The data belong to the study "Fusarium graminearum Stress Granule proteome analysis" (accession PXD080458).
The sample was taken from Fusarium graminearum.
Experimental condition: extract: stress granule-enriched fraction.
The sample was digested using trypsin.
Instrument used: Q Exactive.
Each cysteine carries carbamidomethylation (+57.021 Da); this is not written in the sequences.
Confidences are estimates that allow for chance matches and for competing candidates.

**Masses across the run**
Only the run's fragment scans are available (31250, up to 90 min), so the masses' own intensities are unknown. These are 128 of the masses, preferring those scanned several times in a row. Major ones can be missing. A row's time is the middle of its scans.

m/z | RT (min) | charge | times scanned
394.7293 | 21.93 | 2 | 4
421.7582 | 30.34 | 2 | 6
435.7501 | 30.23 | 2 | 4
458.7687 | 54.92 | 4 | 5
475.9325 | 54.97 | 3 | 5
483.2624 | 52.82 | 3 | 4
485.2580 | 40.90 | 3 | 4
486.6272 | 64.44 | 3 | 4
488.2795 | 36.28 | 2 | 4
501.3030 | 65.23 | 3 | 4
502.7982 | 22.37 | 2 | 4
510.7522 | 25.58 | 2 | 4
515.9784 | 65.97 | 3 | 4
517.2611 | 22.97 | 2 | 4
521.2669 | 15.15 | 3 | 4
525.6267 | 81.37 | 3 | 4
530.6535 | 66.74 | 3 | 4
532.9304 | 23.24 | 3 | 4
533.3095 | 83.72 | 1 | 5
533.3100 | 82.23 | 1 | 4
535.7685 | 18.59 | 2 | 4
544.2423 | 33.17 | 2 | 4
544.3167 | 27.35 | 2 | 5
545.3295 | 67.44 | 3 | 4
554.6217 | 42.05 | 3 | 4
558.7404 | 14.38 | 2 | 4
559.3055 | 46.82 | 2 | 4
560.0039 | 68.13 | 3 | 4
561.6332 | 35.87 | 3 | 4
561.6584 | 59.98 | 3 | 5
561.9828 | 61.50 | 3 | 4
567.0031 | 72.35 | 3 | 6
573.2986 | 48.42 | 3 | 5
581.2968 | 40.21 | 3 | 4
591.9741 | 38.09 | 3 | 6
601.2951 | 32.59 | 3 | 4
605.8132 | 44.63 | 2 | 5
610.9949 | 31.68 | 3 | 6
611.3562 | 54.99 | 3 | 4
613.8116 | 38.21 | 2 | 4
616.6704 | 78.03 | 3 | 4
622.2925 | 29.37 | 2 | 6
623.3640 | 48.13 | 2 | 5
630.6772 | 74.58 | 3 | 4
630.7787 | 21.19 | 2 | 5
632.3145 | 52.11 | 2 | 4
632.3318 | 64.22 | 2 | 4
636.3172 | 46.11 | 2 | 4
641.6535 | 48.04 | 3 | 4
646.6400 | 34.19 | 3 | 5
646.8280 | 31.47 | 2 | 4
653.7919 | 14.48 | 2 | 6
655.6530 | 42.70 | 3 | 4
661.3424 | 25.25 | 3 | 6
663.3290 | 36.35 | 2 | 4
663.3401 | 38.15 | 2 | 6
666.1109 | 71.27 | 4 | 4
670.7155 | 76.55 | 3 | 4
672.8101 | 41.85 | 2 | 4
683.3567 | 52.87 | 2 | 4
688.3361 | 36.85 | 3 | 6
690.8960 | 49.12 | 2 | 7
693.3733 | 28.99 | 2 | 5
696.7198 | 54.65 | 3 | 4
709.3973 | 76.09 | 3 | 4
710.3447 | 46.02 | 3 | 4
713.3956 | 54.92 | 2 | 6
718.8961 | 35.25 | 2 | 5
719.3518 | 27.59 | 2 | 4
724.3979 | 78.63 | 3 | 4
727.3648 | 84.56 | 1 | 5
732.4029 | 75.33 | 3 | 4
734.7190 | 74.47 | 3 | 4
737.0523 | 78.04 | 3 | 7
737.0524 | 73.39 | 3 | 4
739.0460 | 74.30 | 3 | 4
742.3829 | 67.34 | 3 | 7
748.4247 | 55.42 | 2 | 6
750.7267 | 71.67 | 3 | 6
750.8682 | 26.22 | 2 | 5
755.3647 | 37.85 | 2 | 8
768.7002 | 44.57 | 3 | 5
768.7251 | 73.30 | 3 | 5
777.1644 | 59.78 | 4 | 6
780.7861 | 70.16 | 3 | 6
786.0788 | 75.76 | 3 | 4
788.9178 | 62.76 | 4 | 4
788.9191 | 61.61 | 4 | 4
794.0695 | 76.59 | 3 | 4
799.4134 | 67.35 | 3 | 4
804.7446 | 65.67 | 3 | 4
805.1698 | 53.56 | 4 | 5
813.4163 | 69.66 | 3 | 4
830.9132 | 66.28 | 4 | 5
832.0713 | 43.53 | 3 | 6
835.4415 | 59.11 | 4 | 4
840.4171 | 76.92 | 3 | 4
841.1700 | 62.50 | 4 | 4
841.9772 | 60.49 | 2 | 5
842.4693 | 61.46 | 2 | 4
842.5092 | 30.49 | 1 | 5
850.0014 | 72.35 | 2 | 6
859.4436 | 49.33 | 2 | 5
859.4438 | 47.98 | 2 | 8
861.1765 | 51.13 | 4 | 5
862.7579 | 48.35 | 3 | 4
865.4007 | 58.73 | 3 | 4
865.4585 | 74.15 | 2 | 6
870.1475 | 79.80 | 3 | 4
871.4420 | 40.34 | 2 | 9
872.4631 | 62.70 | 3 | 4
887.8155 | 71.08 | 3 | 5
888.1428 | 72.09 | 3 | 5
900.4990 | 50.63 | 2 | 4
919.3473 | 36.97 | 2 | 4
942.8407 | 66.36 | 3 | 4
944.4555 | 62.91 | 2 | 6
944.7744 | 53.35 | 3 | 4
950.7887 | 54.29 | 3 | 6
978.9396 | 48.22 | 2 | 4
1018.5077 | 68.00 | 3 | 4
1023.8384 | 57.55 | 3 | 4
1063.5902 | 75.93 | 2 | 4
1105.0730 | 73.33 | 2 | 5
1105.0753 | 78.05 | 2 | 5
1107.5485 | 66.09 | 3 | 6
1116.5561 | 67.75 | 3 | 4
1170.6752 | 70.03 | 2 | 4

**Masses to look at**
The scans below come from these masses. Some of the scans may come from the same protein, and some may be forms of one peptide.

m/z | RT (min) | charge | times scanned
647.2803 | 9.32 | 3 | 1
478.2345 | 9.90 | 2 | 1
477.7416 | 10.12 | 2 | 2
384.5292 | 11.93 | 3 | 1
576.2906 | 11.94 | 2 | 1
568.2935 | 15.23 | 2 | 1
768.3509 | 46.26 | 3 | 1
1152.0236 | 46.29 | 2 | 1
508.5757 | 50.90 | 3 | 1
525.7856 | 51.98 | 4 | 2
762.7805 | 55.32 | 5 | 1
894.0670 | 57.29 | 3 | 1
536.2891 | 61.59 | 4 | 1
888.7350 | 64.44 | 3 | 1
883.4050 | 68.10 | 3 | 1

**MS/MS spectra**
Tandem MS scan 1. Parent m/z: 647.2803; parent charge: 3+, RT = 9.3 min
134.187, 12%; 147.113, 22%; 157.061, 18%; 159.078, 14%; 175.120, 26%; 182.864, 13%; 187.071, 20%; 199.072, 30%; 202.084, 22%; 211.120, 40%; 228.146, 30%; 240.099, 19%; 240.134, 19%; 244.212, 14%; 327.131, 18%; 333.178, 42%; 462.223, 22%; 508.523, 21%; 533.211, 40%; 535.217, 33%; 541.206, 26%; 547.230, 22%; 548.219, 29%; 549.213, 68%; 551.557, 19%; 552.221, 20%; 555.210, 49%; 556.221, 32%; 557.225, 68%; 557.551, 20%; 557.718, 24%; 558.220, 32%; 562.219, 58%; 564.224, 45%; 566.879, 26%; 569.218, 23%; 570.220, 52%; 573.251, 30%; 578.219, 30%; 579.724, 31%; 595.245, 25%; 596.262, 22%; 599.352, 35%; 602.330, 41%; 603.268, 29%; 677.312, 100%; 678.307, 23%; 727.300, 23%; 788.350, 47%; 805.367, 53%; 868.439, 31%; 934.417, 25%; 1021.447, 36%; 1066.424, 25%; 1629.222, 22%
Peak annotations: none made
Potential peptides: no reliable match

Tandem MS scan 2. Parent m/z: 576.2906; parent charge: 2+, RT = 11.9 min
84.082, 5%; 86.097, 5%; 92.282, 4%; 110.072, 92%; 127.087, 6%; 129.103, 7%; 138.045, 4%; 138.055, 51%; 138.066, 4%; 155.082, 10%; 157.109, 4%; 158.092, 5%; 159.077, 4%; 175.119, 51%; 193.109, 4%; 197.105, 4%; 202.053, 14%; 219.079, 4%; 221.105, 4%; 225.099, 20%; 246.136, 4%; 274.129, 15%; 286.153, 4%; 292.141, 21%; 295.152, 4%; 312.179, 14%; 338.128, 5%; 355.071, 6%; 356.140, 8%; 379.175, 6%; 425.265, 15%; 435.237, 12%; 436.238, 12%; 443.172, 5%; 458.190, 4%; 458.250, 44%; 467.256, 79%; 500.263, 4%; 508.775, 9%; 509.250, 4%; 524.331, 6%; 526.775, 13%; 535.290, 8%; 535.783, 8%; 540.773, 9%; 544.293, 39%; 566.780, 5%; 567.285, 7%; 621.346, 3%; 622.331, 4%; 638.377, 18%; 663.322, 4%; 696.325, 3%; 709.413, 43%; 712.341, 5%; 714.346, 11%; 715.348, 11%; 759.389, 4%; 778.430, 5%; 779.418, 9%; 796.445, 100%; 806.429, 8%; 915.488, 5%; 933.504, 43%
Peak annotations: y1 = 175.12, y2 = 312.18, y3 = 425.27, y4 = 524.33, y5 = 638.38, y6 = 709.41, y7 = 796.45, y8 = 933.50, y8++ = 467.26, y9++ = 540.77, b2 = 219.08, b3 = 356.14, b4 = 443.17, y1-H2O = 157.11, y1-NH3 = 158.09, y2-NH3 = 295.15, y5-NH3 = 621.35, y7-H2O = 778.43, y7-NH3 = 779.42, y8-H2O = 915.49, y8-H2O++ = 458.25, y9-CH4SO++ = 508.78, b2-CH4SO = 155.08, b3-CH4SO = 292.14, b3-H2O = 338.13, b4-CH4SO = 379.18, b7-CH4SO = 663.32, parent-CH4SO++ = 544.29, parent-H2O++ = 567.29, SA internal = 159.08, HS-CO internal = 197.11, HS internal = 225.10, imm. L/I = 86.10, imm. H = 110.07
Potential peptides:
1. AM[Oxidation]HSANVLHR (99%)

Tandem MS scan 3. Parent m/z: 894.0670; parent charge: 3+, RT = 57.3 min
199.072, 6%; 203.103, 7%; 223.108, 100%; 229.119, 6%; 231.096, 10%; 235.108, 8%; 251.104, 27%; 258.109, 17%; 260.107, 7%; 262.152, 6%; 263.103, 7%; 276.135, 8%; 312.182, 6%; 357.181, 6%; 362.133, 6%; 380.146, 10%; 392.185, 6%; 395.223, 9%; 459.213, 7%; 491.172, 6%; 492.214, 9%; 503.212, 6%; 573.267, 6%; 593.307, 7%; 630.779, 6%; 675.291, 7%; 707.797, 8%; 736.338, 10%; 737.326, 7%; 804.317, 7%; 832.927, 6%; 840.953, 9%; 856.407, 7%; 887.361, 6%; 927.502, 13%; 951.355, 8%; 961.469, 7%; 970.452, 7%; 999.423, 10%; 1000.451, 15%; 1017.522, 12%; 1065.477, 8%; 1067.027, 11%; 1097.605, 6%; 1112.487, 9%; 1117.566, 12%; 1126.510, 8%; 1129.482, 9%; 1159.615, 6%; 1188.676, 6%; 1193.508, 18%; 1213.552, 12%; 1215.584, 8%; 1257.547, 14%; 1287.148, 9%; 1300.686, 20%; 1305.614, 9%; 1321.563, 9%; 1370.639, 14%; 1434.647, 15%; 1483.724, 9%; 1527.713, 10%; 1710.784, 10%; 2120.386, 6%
Peak annotations: y2 = 312.18, y3 = 459.21, y5 = 675.29, y6 = 804.32, y7 = 951.36, y9 = 1193.51, y10 = 1321.56, y11 = 1434.65, y13 = 1710.78, b2 = 251.10, b3 = 380.15, y8-CH4SO = 1000.45, y11-CH4SO = 1370.64, y12-CH4SO = 1483.72, b3-H2O = 362.13, a2 = 223.11, QEV internal = 357.18, EVY internal = 392.19, ESFQ internal = 492.21
Potential peptides:
1. SYESFQEVYLIQELM[Oxidation]ETDM[Oxidation]HR (99%)

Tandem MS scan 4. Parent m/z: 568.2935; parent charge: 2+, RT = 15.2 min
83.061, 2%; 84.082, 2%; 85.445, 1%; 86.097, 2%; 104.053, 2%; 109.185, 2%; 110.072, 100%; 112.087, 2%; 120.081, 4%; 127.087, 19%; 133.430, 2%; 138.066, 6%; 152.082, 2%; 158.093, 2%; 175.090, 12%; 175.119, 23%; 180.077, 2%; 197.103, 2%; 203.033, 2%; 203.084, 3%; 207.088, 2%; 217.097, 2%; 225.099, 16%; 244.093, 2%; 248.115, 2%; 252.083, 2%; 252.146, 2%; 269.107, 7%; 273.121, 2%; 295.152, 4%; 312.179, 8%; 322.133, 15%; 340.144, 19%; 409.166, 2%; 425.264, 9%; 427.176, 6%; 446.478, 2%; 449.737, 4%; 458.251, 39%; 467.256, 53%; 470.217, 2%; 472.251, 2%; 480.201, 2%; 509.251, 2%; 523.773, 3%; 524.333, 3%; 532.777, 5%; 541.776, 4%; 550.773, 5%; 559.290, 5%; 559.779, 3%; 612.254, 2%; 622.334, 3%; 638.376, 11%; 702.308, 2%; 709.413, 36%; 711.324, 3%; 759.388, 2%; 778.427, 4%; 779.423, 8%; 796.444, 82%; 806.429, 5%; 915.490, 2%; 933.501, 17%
Relative to scan 2, this peptide measures about 15.99 Da lighter. Recurring here: that scan's y2, y3, y4, y5, y6, y7, y8 and y8++. Moved by the same mass, divided by the ion's charge: scan 2's b2 to 203.08, b3 to 340.14, b4 to 427.18, y9++ to 532.78.
Peak annotations: y1 = 175.12, y2 = 312.18, y3 = 425.26, y4 = 524.33, y5 = 638.38, y6 = 709.41, y7 = 796.44, y8 = 933.50, y8++ = 467.26, y9++ = 532.78, b2 = 203.08, b3 = 340.14, b4 = 427.18, b6 = 612.25, b7 = 711.32, y1-NH3 = 158.09, y2-NH3 = 295.15, y7-H2O = 778.43, y7-NH3 = 779.42, y8-H2O = 915.49, y8-H2O++ = 458.25, y9-H2O++ = 523.77, b3-H2O = 322.13, b4-H2O = 409.17, b5-H2O = 480.20, a2 = 175.09, parent-H2O++ = 559.29, parent-NH3++ = 559.78, HS-CO internal = 197.10, HS-H2O internal = 207.09, HS internal = 225.10, MH internal = 269.11, SAN internal = 273.12, imm. L/I = 86.10, imm. M = 104.05, imm. H = 110.07, imm. R-NH3 = 112.09
Potential peptides:
1. AMHSANVLHR (99%)

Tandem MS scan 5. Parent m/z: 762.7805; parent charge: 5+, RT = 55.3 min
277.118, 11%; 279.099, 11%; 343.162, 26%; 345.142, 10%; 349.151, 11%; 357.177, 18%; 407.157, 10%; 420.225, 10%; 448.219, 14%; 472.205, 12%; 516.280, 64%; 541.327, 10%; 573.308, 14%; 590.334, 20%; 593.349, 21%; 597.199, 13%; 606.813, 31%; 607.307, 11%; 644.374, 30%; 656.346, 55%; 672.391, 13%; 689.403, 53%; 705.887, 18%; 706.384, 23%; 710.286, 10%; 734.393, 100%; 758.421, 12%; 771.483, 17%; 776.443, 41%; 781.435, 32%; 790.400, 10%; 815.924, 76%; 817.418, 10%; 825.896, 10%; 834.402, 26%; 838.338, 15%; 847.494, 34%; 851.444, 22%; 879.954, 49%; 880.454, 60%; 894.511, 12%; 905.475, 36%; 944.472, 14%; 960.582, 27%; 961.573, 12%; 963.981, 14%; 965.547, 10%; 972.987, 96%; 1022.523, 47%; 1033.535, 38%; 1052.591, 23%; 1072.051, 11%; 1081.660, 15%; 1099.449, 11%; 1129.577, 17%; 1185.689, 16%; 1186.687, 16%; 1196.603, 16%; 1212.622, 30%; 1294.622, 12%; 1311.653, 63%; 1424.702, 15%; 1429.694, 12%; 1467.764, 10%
Peak annotations: y5 = 516.28, y6 = 644.37, y7 = 781.44, y8 = 894.51, y9 = 965.55, y10 = 1052.59, y11 = 1212.62, y11++ = 606.81, y12++ = 656.35, y13++ = 705.89, y14 = 1467.76, y14++ = 734.39, y15++ = 815.92, y16++ = 851.44, y17++ = 879.95, y18++ = 944.47, y19++ = 972.99, y20++ = 1022.52, y21++ = 1072.05, y22++ = 1129.58, b5 = 590.33, b6 = 689.40, b8 = 905.48, b9 = 1033.54, b10 = 1196.60, b12 = 1424.70, b14++ = 834.40, y19-H2O++ = 963.98, b5-NH3 = 573.31, b7-H2O = 758.42, b14-NH3++ = 825.90, YD internal = 279.10, QDV internal = 343.16, SEQ internal = 345.14, SFN internal = 349.15, DIQ internal = 357.18, QYD internal = 407.16, SFNV internal = 448.22, DIQD internal = 472.21, y13++ isotope = 706.38, y17++ isotope = 880.45
Potential peptides:
1. KISFNVSEQYDIQDVVGEGAYGVVCSAIHKPSGQK (99%)

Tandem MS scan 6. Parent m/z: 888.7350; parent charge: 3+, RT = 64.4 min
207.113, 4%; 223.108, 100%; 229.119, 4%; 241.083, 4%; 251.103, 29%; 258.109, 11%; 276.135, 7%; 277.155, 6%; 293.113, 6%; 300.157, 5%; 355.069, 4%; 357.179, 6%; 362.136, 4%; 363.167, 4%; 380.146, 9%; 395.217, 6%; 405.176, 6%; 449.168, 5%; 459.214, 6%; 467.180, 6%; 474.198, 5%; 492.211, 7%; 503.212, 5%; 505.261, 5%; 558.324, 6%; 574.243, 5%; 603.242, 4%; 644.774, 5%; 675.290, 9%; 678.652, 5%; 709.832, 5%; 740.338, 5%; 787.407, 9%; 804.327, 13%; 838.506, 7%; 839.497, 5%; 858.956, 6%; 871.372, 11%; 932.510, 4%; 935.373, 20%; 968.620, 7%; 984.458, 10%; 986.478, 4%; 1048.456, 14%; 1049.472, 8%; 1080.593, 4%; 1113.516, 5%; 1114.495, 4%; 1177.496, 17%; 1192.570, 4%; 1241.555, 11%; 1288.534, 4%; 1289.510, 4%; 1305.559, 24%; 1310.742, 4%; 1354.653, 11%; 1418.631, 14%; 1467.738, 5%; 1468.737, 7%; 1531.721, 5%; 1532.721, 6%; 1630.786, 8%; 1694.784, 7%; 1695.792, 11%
Compared with scan 3, the neutral mass is about 16.00 Da lighter. The peaks in common include scan 3's b2, b3, y3, y5 and y6. Moved by the same mass: that scan's y7 to 935.37, y9 to 1177.50, y10 to 1305.56, y11 to 1418.63, y13 to 1694.78.
Peak annotations: y3 = 459.21, y4 = 574.24, y5 = 675.29, y6 = 804.33, y7 = 935.37, y8 = 1048.46, y9 = 1177.50, y10 = 1305.56, y11 = 1418.63, y11++ = 709.83, y12 = 1531.72, y13 = 1694.78, b2 = 251.10, b3 = 380.15, b4 = 467.18, y3-CH4SO = 395.22, y6-CH4SO = 740.34, y7-CH4SO = 871.37, y8-CH4SO = 984.46, y10-CH4SO = 1241.56, y10-NH3 = 1288.53, y10-NH3++ = 644.77, y11-CH4SO = 1354.65, y12-CH4SO = 1467.74, y13-CH4SO = 1630.79, b3-H2O = 362.14, b4-H2O = 449.17, a2 = 223.11, EV internal = 229.12, QE internal = 258.11, FQ internal = 276.14, YL internal = 277.16, YE internal = 293.11, QEV internal = 357.18, SFQ internal = 363.17, FQE internal = 405.18, ESFQ internal = 492.21, y12-CH4SO isotope = 1468.74, y12 isotope = 1532.72, y13 isotope = 1695.79
Potential peptides:
1. SYESFQEVYLIQELMETDM[Oxidation]HR (99%)

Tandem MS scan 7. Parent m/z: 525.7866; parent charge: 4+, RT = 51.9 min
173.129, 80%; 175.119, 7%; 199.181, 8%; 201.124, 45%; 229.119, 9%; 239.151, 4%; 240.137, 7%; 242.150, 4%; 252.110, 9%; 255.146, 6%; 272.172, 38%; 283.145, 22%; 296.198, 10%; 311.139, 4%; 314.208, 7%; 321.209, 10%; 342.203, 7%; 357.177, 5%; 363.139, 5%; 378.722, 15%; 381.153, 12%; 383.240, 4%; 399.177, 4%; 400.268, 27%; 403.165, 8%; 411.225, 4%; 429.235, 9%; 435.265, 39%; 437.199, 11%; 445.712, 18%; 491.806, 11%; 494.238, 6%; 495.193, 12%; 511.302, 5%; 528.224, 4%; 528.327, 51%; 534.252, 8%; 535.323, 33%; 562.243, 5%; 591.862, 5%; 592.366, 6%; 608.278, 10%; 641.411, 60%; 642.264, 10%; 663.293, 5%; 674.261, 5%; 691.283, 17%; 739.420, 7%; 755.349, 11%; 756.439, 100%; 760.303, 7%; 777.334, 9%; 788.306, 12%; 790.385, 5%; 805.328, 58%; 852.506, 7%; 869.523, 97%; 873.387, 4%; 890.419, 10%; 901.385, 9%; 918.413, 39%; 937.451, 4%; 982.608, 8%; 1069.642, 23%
Peak annotations: y1 = 175.12, y2 = 272.17, y3 = 400.27, y4 = 528.33, y5 = 641.41, y5++ = 321.21, y6 = 756.44, y6++ = 378.72, y7 = 869.52, y7++ = 435.27, y8 = 982.61, y8++ = 491.81, y9 = 1069.64, y9++ = 535.32, y10++ = 591.86, b2 = 311.14, b4 = 562.24, b5 = 691.28, b6 = 805.33, b6++ = 403.17, b7 = 918.41, y2-NH3 = 255.15, y3-NH3 = 383.24, y4-NH3 = 511.30, b5-NH3 = 674.26, b6-NH3 = 788.31, b7-NH3 = 901.39, a2 = 283.15, a5 = 663.29, a6 = 777.33, a7 = 890.42, IS-CO internal = 173.13, IS internal = 201.12, LD internal = 229.12, IQ internal = 242.15, NH internal = 252.11, IIS-H2O internal = 296.20, IIS internal = 314.21, ILD internal = 342.20, ENI internal = 357.18, NHE internal = 381.15, FNH internal = 399.18, SILD internal = 429.24, HENI internal = 494.24, NHEN internal = 495.19, FNHE internal = 528.22, y10++ isotope = 592.37
Potential peptides:
1. YFNHENIISILDIQKPR (99%)

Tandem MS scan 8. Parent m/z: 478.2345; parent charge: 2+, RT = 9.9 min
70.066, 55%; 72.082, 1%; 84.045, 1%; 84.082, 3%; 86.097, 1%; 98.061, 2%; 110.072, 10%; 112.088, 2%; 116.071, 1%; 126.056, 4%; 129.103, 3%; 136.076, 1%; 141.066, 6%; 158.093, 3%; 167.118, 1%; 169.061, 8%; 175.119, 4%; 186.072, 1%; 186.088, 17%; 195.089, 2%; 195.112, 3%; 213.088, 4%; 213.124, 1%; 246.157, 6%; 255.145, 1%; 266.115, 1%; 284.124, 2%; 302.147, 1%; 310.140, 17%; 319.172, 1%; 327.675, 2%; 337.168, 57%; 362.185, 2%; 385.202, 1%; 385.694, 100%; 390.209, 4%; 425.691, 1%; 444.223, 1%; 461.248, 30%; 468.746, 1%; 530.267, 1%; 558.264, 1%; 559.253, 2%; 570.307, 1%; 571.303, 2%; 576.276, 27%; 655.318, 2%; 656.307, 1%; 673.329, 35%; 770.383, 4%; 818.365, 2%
Peak annotations: y1 = 175.12, y3 = 319.17, y4 = 390.21, y5 = 461.25, y6 = 576.28, y7 = 673.33, y7++ = 337.17, y8 = 770.38, y8++ = 385.69, b2 = 186.09, y3-NH3 = 302.15, y5-NH3 = 444.22, y6-H2O = 558.26, y6-NH3 = 559.25, y7-H2O = 655.32, y7-NH3 = 656.31, b2-NH3 = 169.06, b3-NH3 = 266.12, b4-H2O = 362.19, a2 = 158.09, a3 = 255.15, PP-CO internal = 167.12, PP internal = 195.11, PN[Deamidated] internal = 213.09, PN[Deamidated]A internal = 284.12, PPN[Deamidated] internal = 310.14, imm. P = 70.07, imm. R-NH3 = 112.09
Potential peptides:
1. ANPPN[Deamidated]AAGSR (99%)

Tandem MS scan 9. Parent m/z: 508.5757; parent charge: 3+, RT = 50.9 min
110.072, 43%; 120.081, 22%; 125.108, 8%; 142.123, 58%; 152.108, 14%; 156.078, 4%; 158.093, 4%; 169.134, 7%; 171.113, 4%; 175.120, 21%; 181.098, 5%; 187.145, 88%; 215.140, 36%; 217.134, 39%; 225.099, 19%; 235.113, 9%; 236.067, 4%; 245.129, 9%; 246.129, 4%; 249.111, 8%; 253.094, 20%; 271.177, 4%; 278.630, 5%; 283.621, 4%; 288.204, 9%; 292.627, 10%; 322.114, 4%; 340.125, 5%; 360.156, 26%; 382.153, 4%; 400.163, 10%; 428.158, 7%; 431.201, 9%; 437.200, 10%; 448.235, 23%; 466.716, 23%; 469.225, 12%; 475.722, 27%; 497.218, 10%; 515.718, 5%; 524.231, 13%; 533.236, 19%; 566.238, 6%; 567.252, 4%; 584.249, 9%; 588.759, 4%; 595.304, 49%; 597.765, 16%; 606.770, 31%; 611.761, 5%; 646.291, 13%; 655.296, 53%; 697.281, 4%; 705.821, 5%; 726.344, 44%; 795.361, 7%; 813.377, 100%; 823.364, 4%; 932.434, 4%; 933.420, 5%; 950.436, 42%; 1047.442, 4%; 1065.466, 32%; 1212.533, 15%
Peak annotations: y1 = 175.12, y2 = 288.20, y3 = 448.24, y4 = 595.30, y5 = 726.34, y6 = 813.38, y7 = 950.44, y7++ = 475.72, y8 = 1065.47, y8++ = 533.24, y9 = 1212.53, y9++ = 606.77, y10++ = 655.30, y10+++ = 437.20, y11++ = 705.82, b2 = 215.14, y1-NH3 = 158.09, y2-NH3 = 271.18, y6-H2O = 795.36, y7-H2O = 932.43, y7-H2O++ = 466.72, y8-H2O++ = 524.23, y9-H2O++ = 597.77, y10-H2O++ = 646.29, a2 = 187.15, PF-CO internal = 217.13, HS internal = 225.10, PF internal = 245.13, DH internal = 253.09, DHS-H2O internal = 322.11, DHS internal = 340.13, PFD internal = 360.16, FDH internal = 400.16, PFDH internal = 497.22, PFDHS internal = 584.25, imm. H = 110.07, imm. F = 120.08
Potential peptides:
1. ITPFDHSMFCLR (99%)

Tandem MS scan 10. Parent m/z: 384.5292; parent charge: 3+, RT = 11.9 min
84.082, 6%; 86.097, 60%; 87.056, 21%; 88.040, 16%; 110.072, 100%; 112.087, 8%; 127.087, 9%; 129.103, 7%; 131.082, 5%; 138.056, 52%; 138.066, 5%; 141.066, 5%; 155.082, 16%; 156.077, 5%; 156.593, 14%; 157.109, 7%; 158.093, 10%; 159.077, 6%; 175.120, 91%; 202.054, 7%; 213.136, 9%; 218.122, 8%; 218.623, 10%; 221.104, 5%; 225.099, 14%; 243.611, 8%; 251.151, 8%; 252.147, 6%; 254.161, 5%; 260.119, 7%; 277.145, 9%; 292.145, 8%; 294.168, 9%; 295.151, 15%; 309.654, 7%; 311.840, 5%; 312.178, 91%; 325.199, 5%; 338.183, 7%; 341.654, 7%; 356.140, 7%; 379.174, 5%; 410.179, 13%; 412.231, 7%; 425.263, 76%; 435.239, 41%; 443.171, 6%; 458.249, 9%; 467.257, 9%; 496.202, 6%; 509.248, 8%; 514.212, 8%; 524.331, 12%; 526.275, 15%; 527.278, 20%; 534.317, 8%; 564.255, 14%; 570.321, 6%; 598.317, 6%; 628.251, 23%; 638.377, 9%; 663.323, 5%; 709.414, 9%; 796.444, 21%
Same neutral mass as scan 2, in a different charge state and at about the same time. The peaks in common include that scan's y1, y2, y3, y4, y5, y6, y7 and y8++.
Peak annotations: y1 = 175.12, y2 = 312.18, y2++ = 156.59, y3 = 425.26, y3++ = 213.14, y4 = 524.33, y5 = 638.38, y6 = 709.41, y7 = 796.44, y8++ = 467.26, y8+++ = 311.84, b3 = 356.14, b4 = 443.17, b5 = 514.21, b6 = 628.25, y1-H2O = 157.11, y1-NH3 = 158.09, y2-H2O = 294.17, y2-NH3 = 295.15, y8-H2O++ = 458.25, b2-CH4SO = 155.08, b4-CH4SO = 379.17, b5-H2O = 496.20, b6-CH4SO = 564.26, b7-CH4SO = 663.32, SA-CO internal = 131.08, SA-H2O internal = 141.07, SA internal = 159.08, HS internal = 225.10, LH internal = 251.15, HSAN internal = 410.18, imm. L/I = 86.10, imm. N = 87.06, imm. H = 110.07, imm. R-NH3 = 112.09
Potential peptides:
1. AM[Oxidation]HSANVLHR (99%)

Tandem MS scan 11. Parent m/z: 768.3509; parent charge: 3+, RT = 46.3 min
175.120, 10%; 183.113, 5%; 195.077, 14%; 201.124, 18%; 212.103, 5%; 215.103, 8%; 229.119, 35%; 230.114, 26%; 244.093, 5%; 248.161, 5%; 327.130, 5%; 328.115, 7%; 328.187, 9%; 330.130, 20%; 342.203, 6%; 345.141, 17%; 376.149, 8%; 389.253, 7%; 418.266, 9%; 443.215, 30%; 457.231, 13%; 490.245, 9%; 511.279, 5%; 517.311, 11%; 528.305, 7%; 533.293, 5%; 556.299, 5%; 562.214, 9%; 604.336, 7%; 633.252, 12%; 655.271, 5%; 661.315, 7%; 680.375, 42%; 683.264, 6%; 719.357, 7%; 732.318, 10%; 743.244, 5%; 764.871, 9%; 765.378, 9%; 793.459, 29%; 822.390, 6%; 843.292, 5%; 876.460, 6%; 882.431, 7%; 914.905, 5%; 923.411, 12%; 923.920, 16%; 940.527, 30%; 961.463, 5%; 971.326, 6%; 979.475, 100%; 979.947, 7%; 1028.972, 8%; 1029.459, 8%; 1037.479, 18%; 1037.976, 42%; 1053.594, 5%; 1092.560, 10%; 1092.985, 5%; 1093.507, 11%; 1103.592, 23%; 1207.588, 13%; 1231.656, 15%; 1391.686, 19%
Peak annotations: y1 = 175.12, y3 = 389.25, y4 = 517.31, y5 = 680.38, y6 = 793.46, y7 = 940.53, y8 = 1103.59, y9 = 1231.66, y10 = 1391.69, y11++ = 764.87, y12++ = 822.39, y14++ = 923.41, y16++ = 1037.48, b2 = 230.11, b3 = 345.14, y14-NH3++ = 914.91, y17-NH3++ = 1092.99, b2-H2O = 212.10, b3-H2O = 327.13, b3-NH3 = 328.12, y11++ isotope = 765.38, y14++ isotope = 923.92, y16++ isotope = 1037.98
Potential peptides:
1. TQDLSDDHCQYFIYQTLR (99%)

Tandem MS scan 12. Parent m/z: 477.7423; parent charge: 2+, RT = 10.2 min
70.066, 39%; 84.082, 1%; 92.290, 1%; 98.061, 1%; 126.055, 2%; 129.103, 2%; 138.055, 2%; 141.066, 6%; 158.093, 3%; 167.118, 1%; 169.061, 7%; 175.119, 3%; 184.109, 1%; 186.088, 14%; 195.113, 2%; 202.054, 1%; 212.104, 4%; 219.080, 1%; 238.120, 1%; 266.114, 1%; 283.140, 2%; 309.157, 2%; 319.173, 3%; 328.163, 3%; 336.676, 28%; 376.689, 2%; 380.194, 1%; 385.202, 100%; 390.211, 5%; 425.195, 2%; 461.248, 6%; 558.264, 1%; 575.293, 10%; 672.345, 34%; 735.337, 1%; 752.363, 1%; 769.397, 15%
Compared with scan 8, this peptide measures about 0.98 Da lighter. Shared peaks include scan 8's b2, y1, y3, y4 and y5. Shifted by that mass, divided by the ion's charge: scan 8's y6 to 575.29, y7 to 672.35, y7++ to 336.68, y8 to 769.40, y8++ to 385.20.
Peak annotations: y1 = 175.12, y3 = 319.17, y4 = 390.21, y5 = 461.25, y6 = 575.29, y7 = 672.35, y7++ = 336.68, y8 = 769.40, y8++ = 385.20, b2 = 186.09, b3 = 283.14, b4 = 380.19, y6-NH3 = 558.26, y7-NH3++ = 328.16, y8-NH3++ = 376.69, b2-NH3 = 169.06, b3-NH3 = 266.11, a2 = 158.09, PP-CO internal = 167.12, NP-CO internal = 184.11, PP internal = 195.11, NP internal = 212.10, NPP internal = 309.16, imm. P = 70.07
Potential peptides:
1. ANPPNAAGSR (99%)

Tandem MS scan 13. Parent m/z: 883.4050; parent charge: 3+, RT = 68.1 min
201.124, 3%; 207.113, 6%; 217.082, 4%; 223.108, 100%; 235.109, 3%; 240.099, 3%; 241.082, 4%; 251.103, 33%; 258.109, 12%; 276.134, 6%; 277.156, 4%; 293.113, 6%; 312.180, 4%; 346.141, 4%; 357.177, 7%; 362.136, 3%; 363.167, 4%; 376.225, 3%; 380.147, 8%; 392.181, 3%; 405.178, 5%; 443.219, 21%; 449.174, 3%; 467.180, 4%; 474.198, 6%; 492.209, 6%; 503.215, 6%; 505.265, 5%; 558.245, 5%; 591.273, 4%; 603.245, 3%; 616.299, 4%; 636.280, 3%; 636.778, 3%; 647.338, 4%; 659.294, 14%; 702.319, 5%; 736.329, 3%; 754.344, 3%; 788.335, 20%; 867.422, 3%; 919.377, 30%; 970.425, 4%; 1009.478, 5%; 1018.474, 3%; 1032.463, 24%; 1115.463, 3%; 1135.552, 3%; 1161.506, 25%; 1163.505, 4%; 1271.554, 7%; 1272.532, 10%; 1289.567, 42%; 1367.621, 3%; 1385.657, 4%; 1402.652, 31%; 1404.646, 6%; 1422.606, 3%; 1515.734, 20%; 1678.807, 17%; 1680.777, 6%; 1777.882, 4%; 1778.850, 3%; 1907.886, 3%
Compared with scan 6, the neutral mass is about 15.99 Da lighter. Shared peaks include that scan's b2, b3 and b4. Shifted by that mass: that scan's y3 to 443.22, y4 to 558.25, y5 to 659.29, y6 to 788.34, y7 to 919.38.
Peak annotations: y2 = 312.18, y3 = 443.22, y4 = 558.25, y5 = 659.29, y6 = 788.34, y7 = 919.38, y8 = 1032.46, y9 = 1161.51, y10 = 1289.57, y11 = 1402.65, y12 = 1515.73, y13 = 1678.81, y14 = 1777.88, b2 = 251.10, b3 = 380.15, b4 = 467.18, b8 = 970.43, y10-H2O = 1271.55, y10-NH3 = 1272.53, y10-H2O++ = 636.28, y10-NH3++ = 636.78, y16-NH3++ = 1009.48, b3-H2O = 362.14, b4-H2O = 449.17, b9-H2O = 1115.46, a2 = 223.11, SF-CO internal = 207.11, ES internal = 217.08, SF internal = 235.11, QE-H2O internal = 240.10, QE internal = 258.11, FQ internal = 276.13, YL internal = 277.16, YE internal = 293.11, QEV internal = 357.18, SFQ internal = 363.17, VYL internal = 376.23, EVY internal = 392.18, FQE internal = 405.18, ESFQ internal = 492.21, ELME internal = 503.22, EVYL internal = 505.27
Potential peptides:
1. SYESFQEVYLIQELMETDMHR (99%)

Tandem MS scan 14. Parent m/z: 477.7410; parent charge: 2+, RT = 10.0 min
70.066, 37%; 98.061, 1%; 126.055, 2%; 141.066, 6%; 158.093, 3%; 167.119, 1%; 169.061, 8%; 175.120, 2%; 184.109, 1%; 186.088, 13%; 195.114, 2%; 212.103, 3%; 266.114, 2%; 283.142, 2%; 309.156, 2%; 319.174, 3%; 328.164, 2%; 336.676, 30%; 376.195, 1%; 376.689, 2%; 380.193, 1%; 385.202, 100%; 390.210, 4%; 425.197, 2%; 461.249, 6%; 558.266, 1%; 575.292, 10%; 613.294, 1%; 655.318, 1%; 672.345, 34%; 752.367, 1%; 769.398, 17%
Same precursor as scan 12 and at about the same time. Shared peaks include that scan's y3, y4, y5, y6, y7, y7++, y8 and y8++.
Peak annotations: y1 = 175.12, y3 = 319.17, y4 = 390.21, y5 = 461.25, y6 = 575.29, y7 = 672.35, y7++ = 336.68, y8 = 769.40, y8++ = 385.20, b2 = 186.09, b3 = 283.14, b4 = 380.19, y6-NH3 = 558.27, y7-NH3 = 655.32, y7-NH3++ = 328.16, y8-NH3 = 752.37, y8-H2O++ = 376.20, y8-NH3++ = 376.69, b2-NH3 = 169.06, b3-NH3 = 266.11, a2 = 158.09, PP-CO internal = 167.12, NP-CO internal = 184.11, PP internal = 195.11, NP internal = 212.10, NPP internal = 309.16, imm. P = 70.07
Potential peptides:
1. ANPPNAAGSR (99%)

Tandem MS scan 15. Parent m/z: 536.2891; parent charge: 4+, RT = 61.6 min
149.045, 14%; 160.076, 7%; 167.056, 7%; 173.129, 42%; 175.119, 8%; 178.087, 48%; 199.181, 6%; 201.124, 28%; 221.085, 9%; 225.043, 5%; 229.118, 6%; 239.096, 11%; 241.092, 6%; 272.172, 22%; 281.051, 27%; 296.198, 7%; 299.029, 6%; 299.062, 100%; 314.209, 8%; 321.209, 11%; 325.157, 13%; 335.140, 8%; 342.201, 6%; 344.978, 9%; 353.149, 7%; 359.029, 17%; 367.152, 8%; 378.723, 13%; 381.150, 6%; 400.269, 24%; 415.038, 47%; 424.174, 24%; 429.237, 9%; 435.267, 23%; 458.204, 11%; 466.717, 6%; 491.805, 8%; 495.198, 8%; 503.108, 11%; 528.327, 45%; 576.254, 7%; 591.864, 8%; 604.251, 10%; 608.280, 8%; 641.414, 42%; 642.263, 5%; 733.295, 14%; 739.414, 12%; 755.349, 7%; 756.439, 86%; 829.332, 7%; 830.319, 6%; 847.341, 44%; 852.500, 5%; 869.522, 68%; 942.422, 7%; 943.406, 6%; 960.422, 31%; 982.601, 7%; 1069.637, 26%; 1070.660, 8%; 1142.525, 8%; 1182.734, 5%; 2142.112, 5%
Against scan 7, the neutral mass is about 42.01 Da heavier. The peaks in common include that scan's y6, y6++, y7, y7++, y8, y8++, y9 and y10++. Moved by the same mass, divided by the ion's charge: scan 7's b2 to 353.15, b4 to 604.25, b5 to 733.30, b6 to 847.34, b6++ to 424.17.
Peak annotations: y1 = 175.12, y2 = 272.17, y3 = 400.27, y4 = 528.33, y5 = 641.41, y5++ = 321.21, y6 = 756.44, y6++ = 378.72, y7 = 869.52, y7++ = 435.27, y8 = 982.60, y8++ = 491.81, y9 = 1069.64, y10 = 1182.73, y10++ = 591.86, b2 = 353.15, b4 = 604.25, b5 = 733.30, b5++ = 367.15, b6 = 847.34, b6++ = 424.17, b7 = 960.42, y6-NH3 = 739.41, y7-NH3 = 852.50, b2-H2O = 335.14, b6-H2O = 829.33, b6-NH3 = 830.32, b7-H2O = 942.42, b7-NH3 = 943.41, b9-H2O = 1142.53, a1 = 178.09, a2 = 325.16, a4 = 576.25, IS-CO internal = 173.13, IS internal = 201.12, LD internal = 229.12, IIS-H2O internal = 296.20, IIS internal = 314.21, ILD internal = 342.20, NHE internal = 381.15, SILD internal = 429.24, NHEN internal = 495.20
Potential peptides:
1. [Acetyl]-YFNHENIISILDIQKPR (65%)

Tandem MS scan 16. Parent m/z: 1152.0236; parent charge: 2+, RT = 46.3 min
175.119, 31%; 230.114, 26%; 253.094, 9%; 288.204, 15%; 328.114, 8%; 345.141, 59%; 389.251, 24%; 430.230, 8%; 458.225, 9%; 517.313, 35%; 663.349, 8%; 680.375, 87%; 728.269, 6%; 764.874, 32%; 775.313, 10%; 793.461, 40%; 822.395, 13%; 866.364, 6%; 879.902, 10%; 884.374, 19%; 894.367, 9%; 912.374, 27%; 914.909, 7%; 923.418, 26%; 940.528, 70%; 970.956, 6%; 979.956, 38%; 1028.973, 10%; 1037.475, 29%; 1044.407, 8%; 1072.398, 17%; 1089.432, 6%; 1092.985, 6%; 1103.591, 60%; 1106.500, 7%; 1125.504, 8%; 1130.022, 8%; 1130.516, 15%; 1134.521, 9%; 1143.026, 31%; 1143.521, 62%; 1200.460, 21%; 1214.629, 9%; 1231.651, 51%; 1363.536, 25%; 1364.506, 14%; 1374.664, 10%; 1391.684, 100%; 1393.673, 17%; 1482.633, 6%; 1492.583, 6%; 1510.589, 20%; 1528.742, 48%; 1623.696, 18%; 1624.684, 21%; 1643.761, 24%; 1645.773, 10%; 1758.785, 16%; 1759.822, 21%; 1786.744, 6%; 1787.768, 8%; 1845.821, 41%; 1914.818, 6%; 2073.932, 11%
Same neutral mass as scan 11, in a different charge state and at about the same time. Recurring here: that scan's y7, y8, y9, y10, y11++, y12++, y14++ and y16++.
Peak annotations: y1 = 175.12, y2 = 288.20, y3 = 389.25, y4 = 517.31, y5 = 680.38, y6 = 793.46, y7 = 940.53, y8 = 1103.59, y9 = 1231.65, y10 = 1391.68, y11 = 1528.74, y11++ = 764.87, y12 = 1643.76, y12++ = 822.40, y13 = 1758.79, y13++ = 879.90, y14 = 1845.82, y14++ = 923.42, y15++ = 979.96, y16 = 2073.93, y16++ = 1037.48, b2 = 230.11, b3 = 345.14, b4 = 458.23, b7 = 775.31, b8 = 912.37, b9 = 1072.40, b10 = 1200.46, b11 = 1363.54, b12 = 1510.59, b14 = 1786.74, b15 = 1914.82, y5-NH3 = 663.35, y9-NH3 = 1214.63, y10-NH3 = 1374.66, y14-NH3++ = 914.91, y15-H2O++ = 970.96, y17-NH3++ = 1092.99, b3-NH3 = 328.11, b8-H2O = 894.37, b12-H2O = 1492.58, a4 = 430.23, a8 = 884.37, a9 = 1044.41, parent-H2O++ = 1143.03, parent-NH3++ = 1143.52, DH internal = 253.09
Potential peptides:
1. TQDLSDDHCQYFIYQTLR (99%)

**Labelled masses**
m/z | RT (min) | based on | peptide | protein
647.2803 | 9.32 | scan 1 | unassigned | -
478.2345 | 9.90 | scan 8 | ANPPN[Deamidated]AAGSR | Mitogen-activated protein kinase (A0A2H3G2N0)
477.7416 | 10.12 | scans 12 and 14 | ANPPNAAGSR | Mitogen-activated protein kinase (A0A2H3G2N0)
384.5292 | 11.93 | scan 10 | AM[Oxidation]HSANVLHR | Mitogen-activated protein kinase (A0A2H3G2N0)
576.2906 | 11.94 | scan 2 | AM[Oxidation]HSANVLHR | Mitogen-activated protein kinase (A0A2H3G2N0)
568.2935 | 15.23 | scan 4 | AMHSANVLHR | Mitogen-activated protein kinase (A0A2H3G2N0)
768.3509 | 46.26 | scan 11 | TQDLSDDHCQYFIYQTLR | Mitogen-activated protein kinase (A0A2H3G2N0)
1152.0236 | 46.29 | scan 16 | TQDLSDDHCQYFIYQTLR | Mitogen-activated protein kinase (A0A2H3G2N0)
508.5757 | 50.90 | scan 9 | ITPFDHSMFCLR | Mitogen-activated protein kinase (A0A2H3G2N0)
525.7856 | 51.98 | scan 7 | YFNHENIISILDIQKPR | Mitogen-activated protein kinase (A0A2H3G2N0)
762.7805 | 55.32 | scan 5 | KISFNVSEQYDIQDVVGEGAYGVVCSAIHKPSGQK | Mitogen-activated protein kinase (A0A2H3G2N0)
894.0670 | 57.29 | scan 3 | SYESFQEVYLIQELM[Oxidation]ETDM[Oxidation]HR | Mitogen-activated protein kinase (A0A2H3G2N0)
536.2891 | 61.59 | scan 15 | [Acetyl]-YFNHENIISILDIQKPR (uncertain) | Mitogen-activated protein kinase (A0A2H3G2N0), if the peptide is right
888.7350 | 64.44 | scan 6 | SYESFQEVYLIQELMETDM[Oxidation]HR | Mitogen-activated protein kinase (A0A2H3G2N0)
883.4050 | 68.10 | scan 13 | SYESFQEVYLIQELMETDMHR | Mitogen-activated protein kinase (A0A2H3G2N0)

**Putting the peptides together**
- Scans 2, 3, 4, 5, 6, 7, 8, 9, 10, 11, 12, 13, 14 and 16: 7 peptides of Mitogen-activated protein kinase (FUG_LOCUS356385, A0A2H3G2N0, Gibberella zeae). These scans cover residues 4-48, 54-65, 75-112, 116-133 and 137-146 of its 355 residues. Scan 15 may belong here too.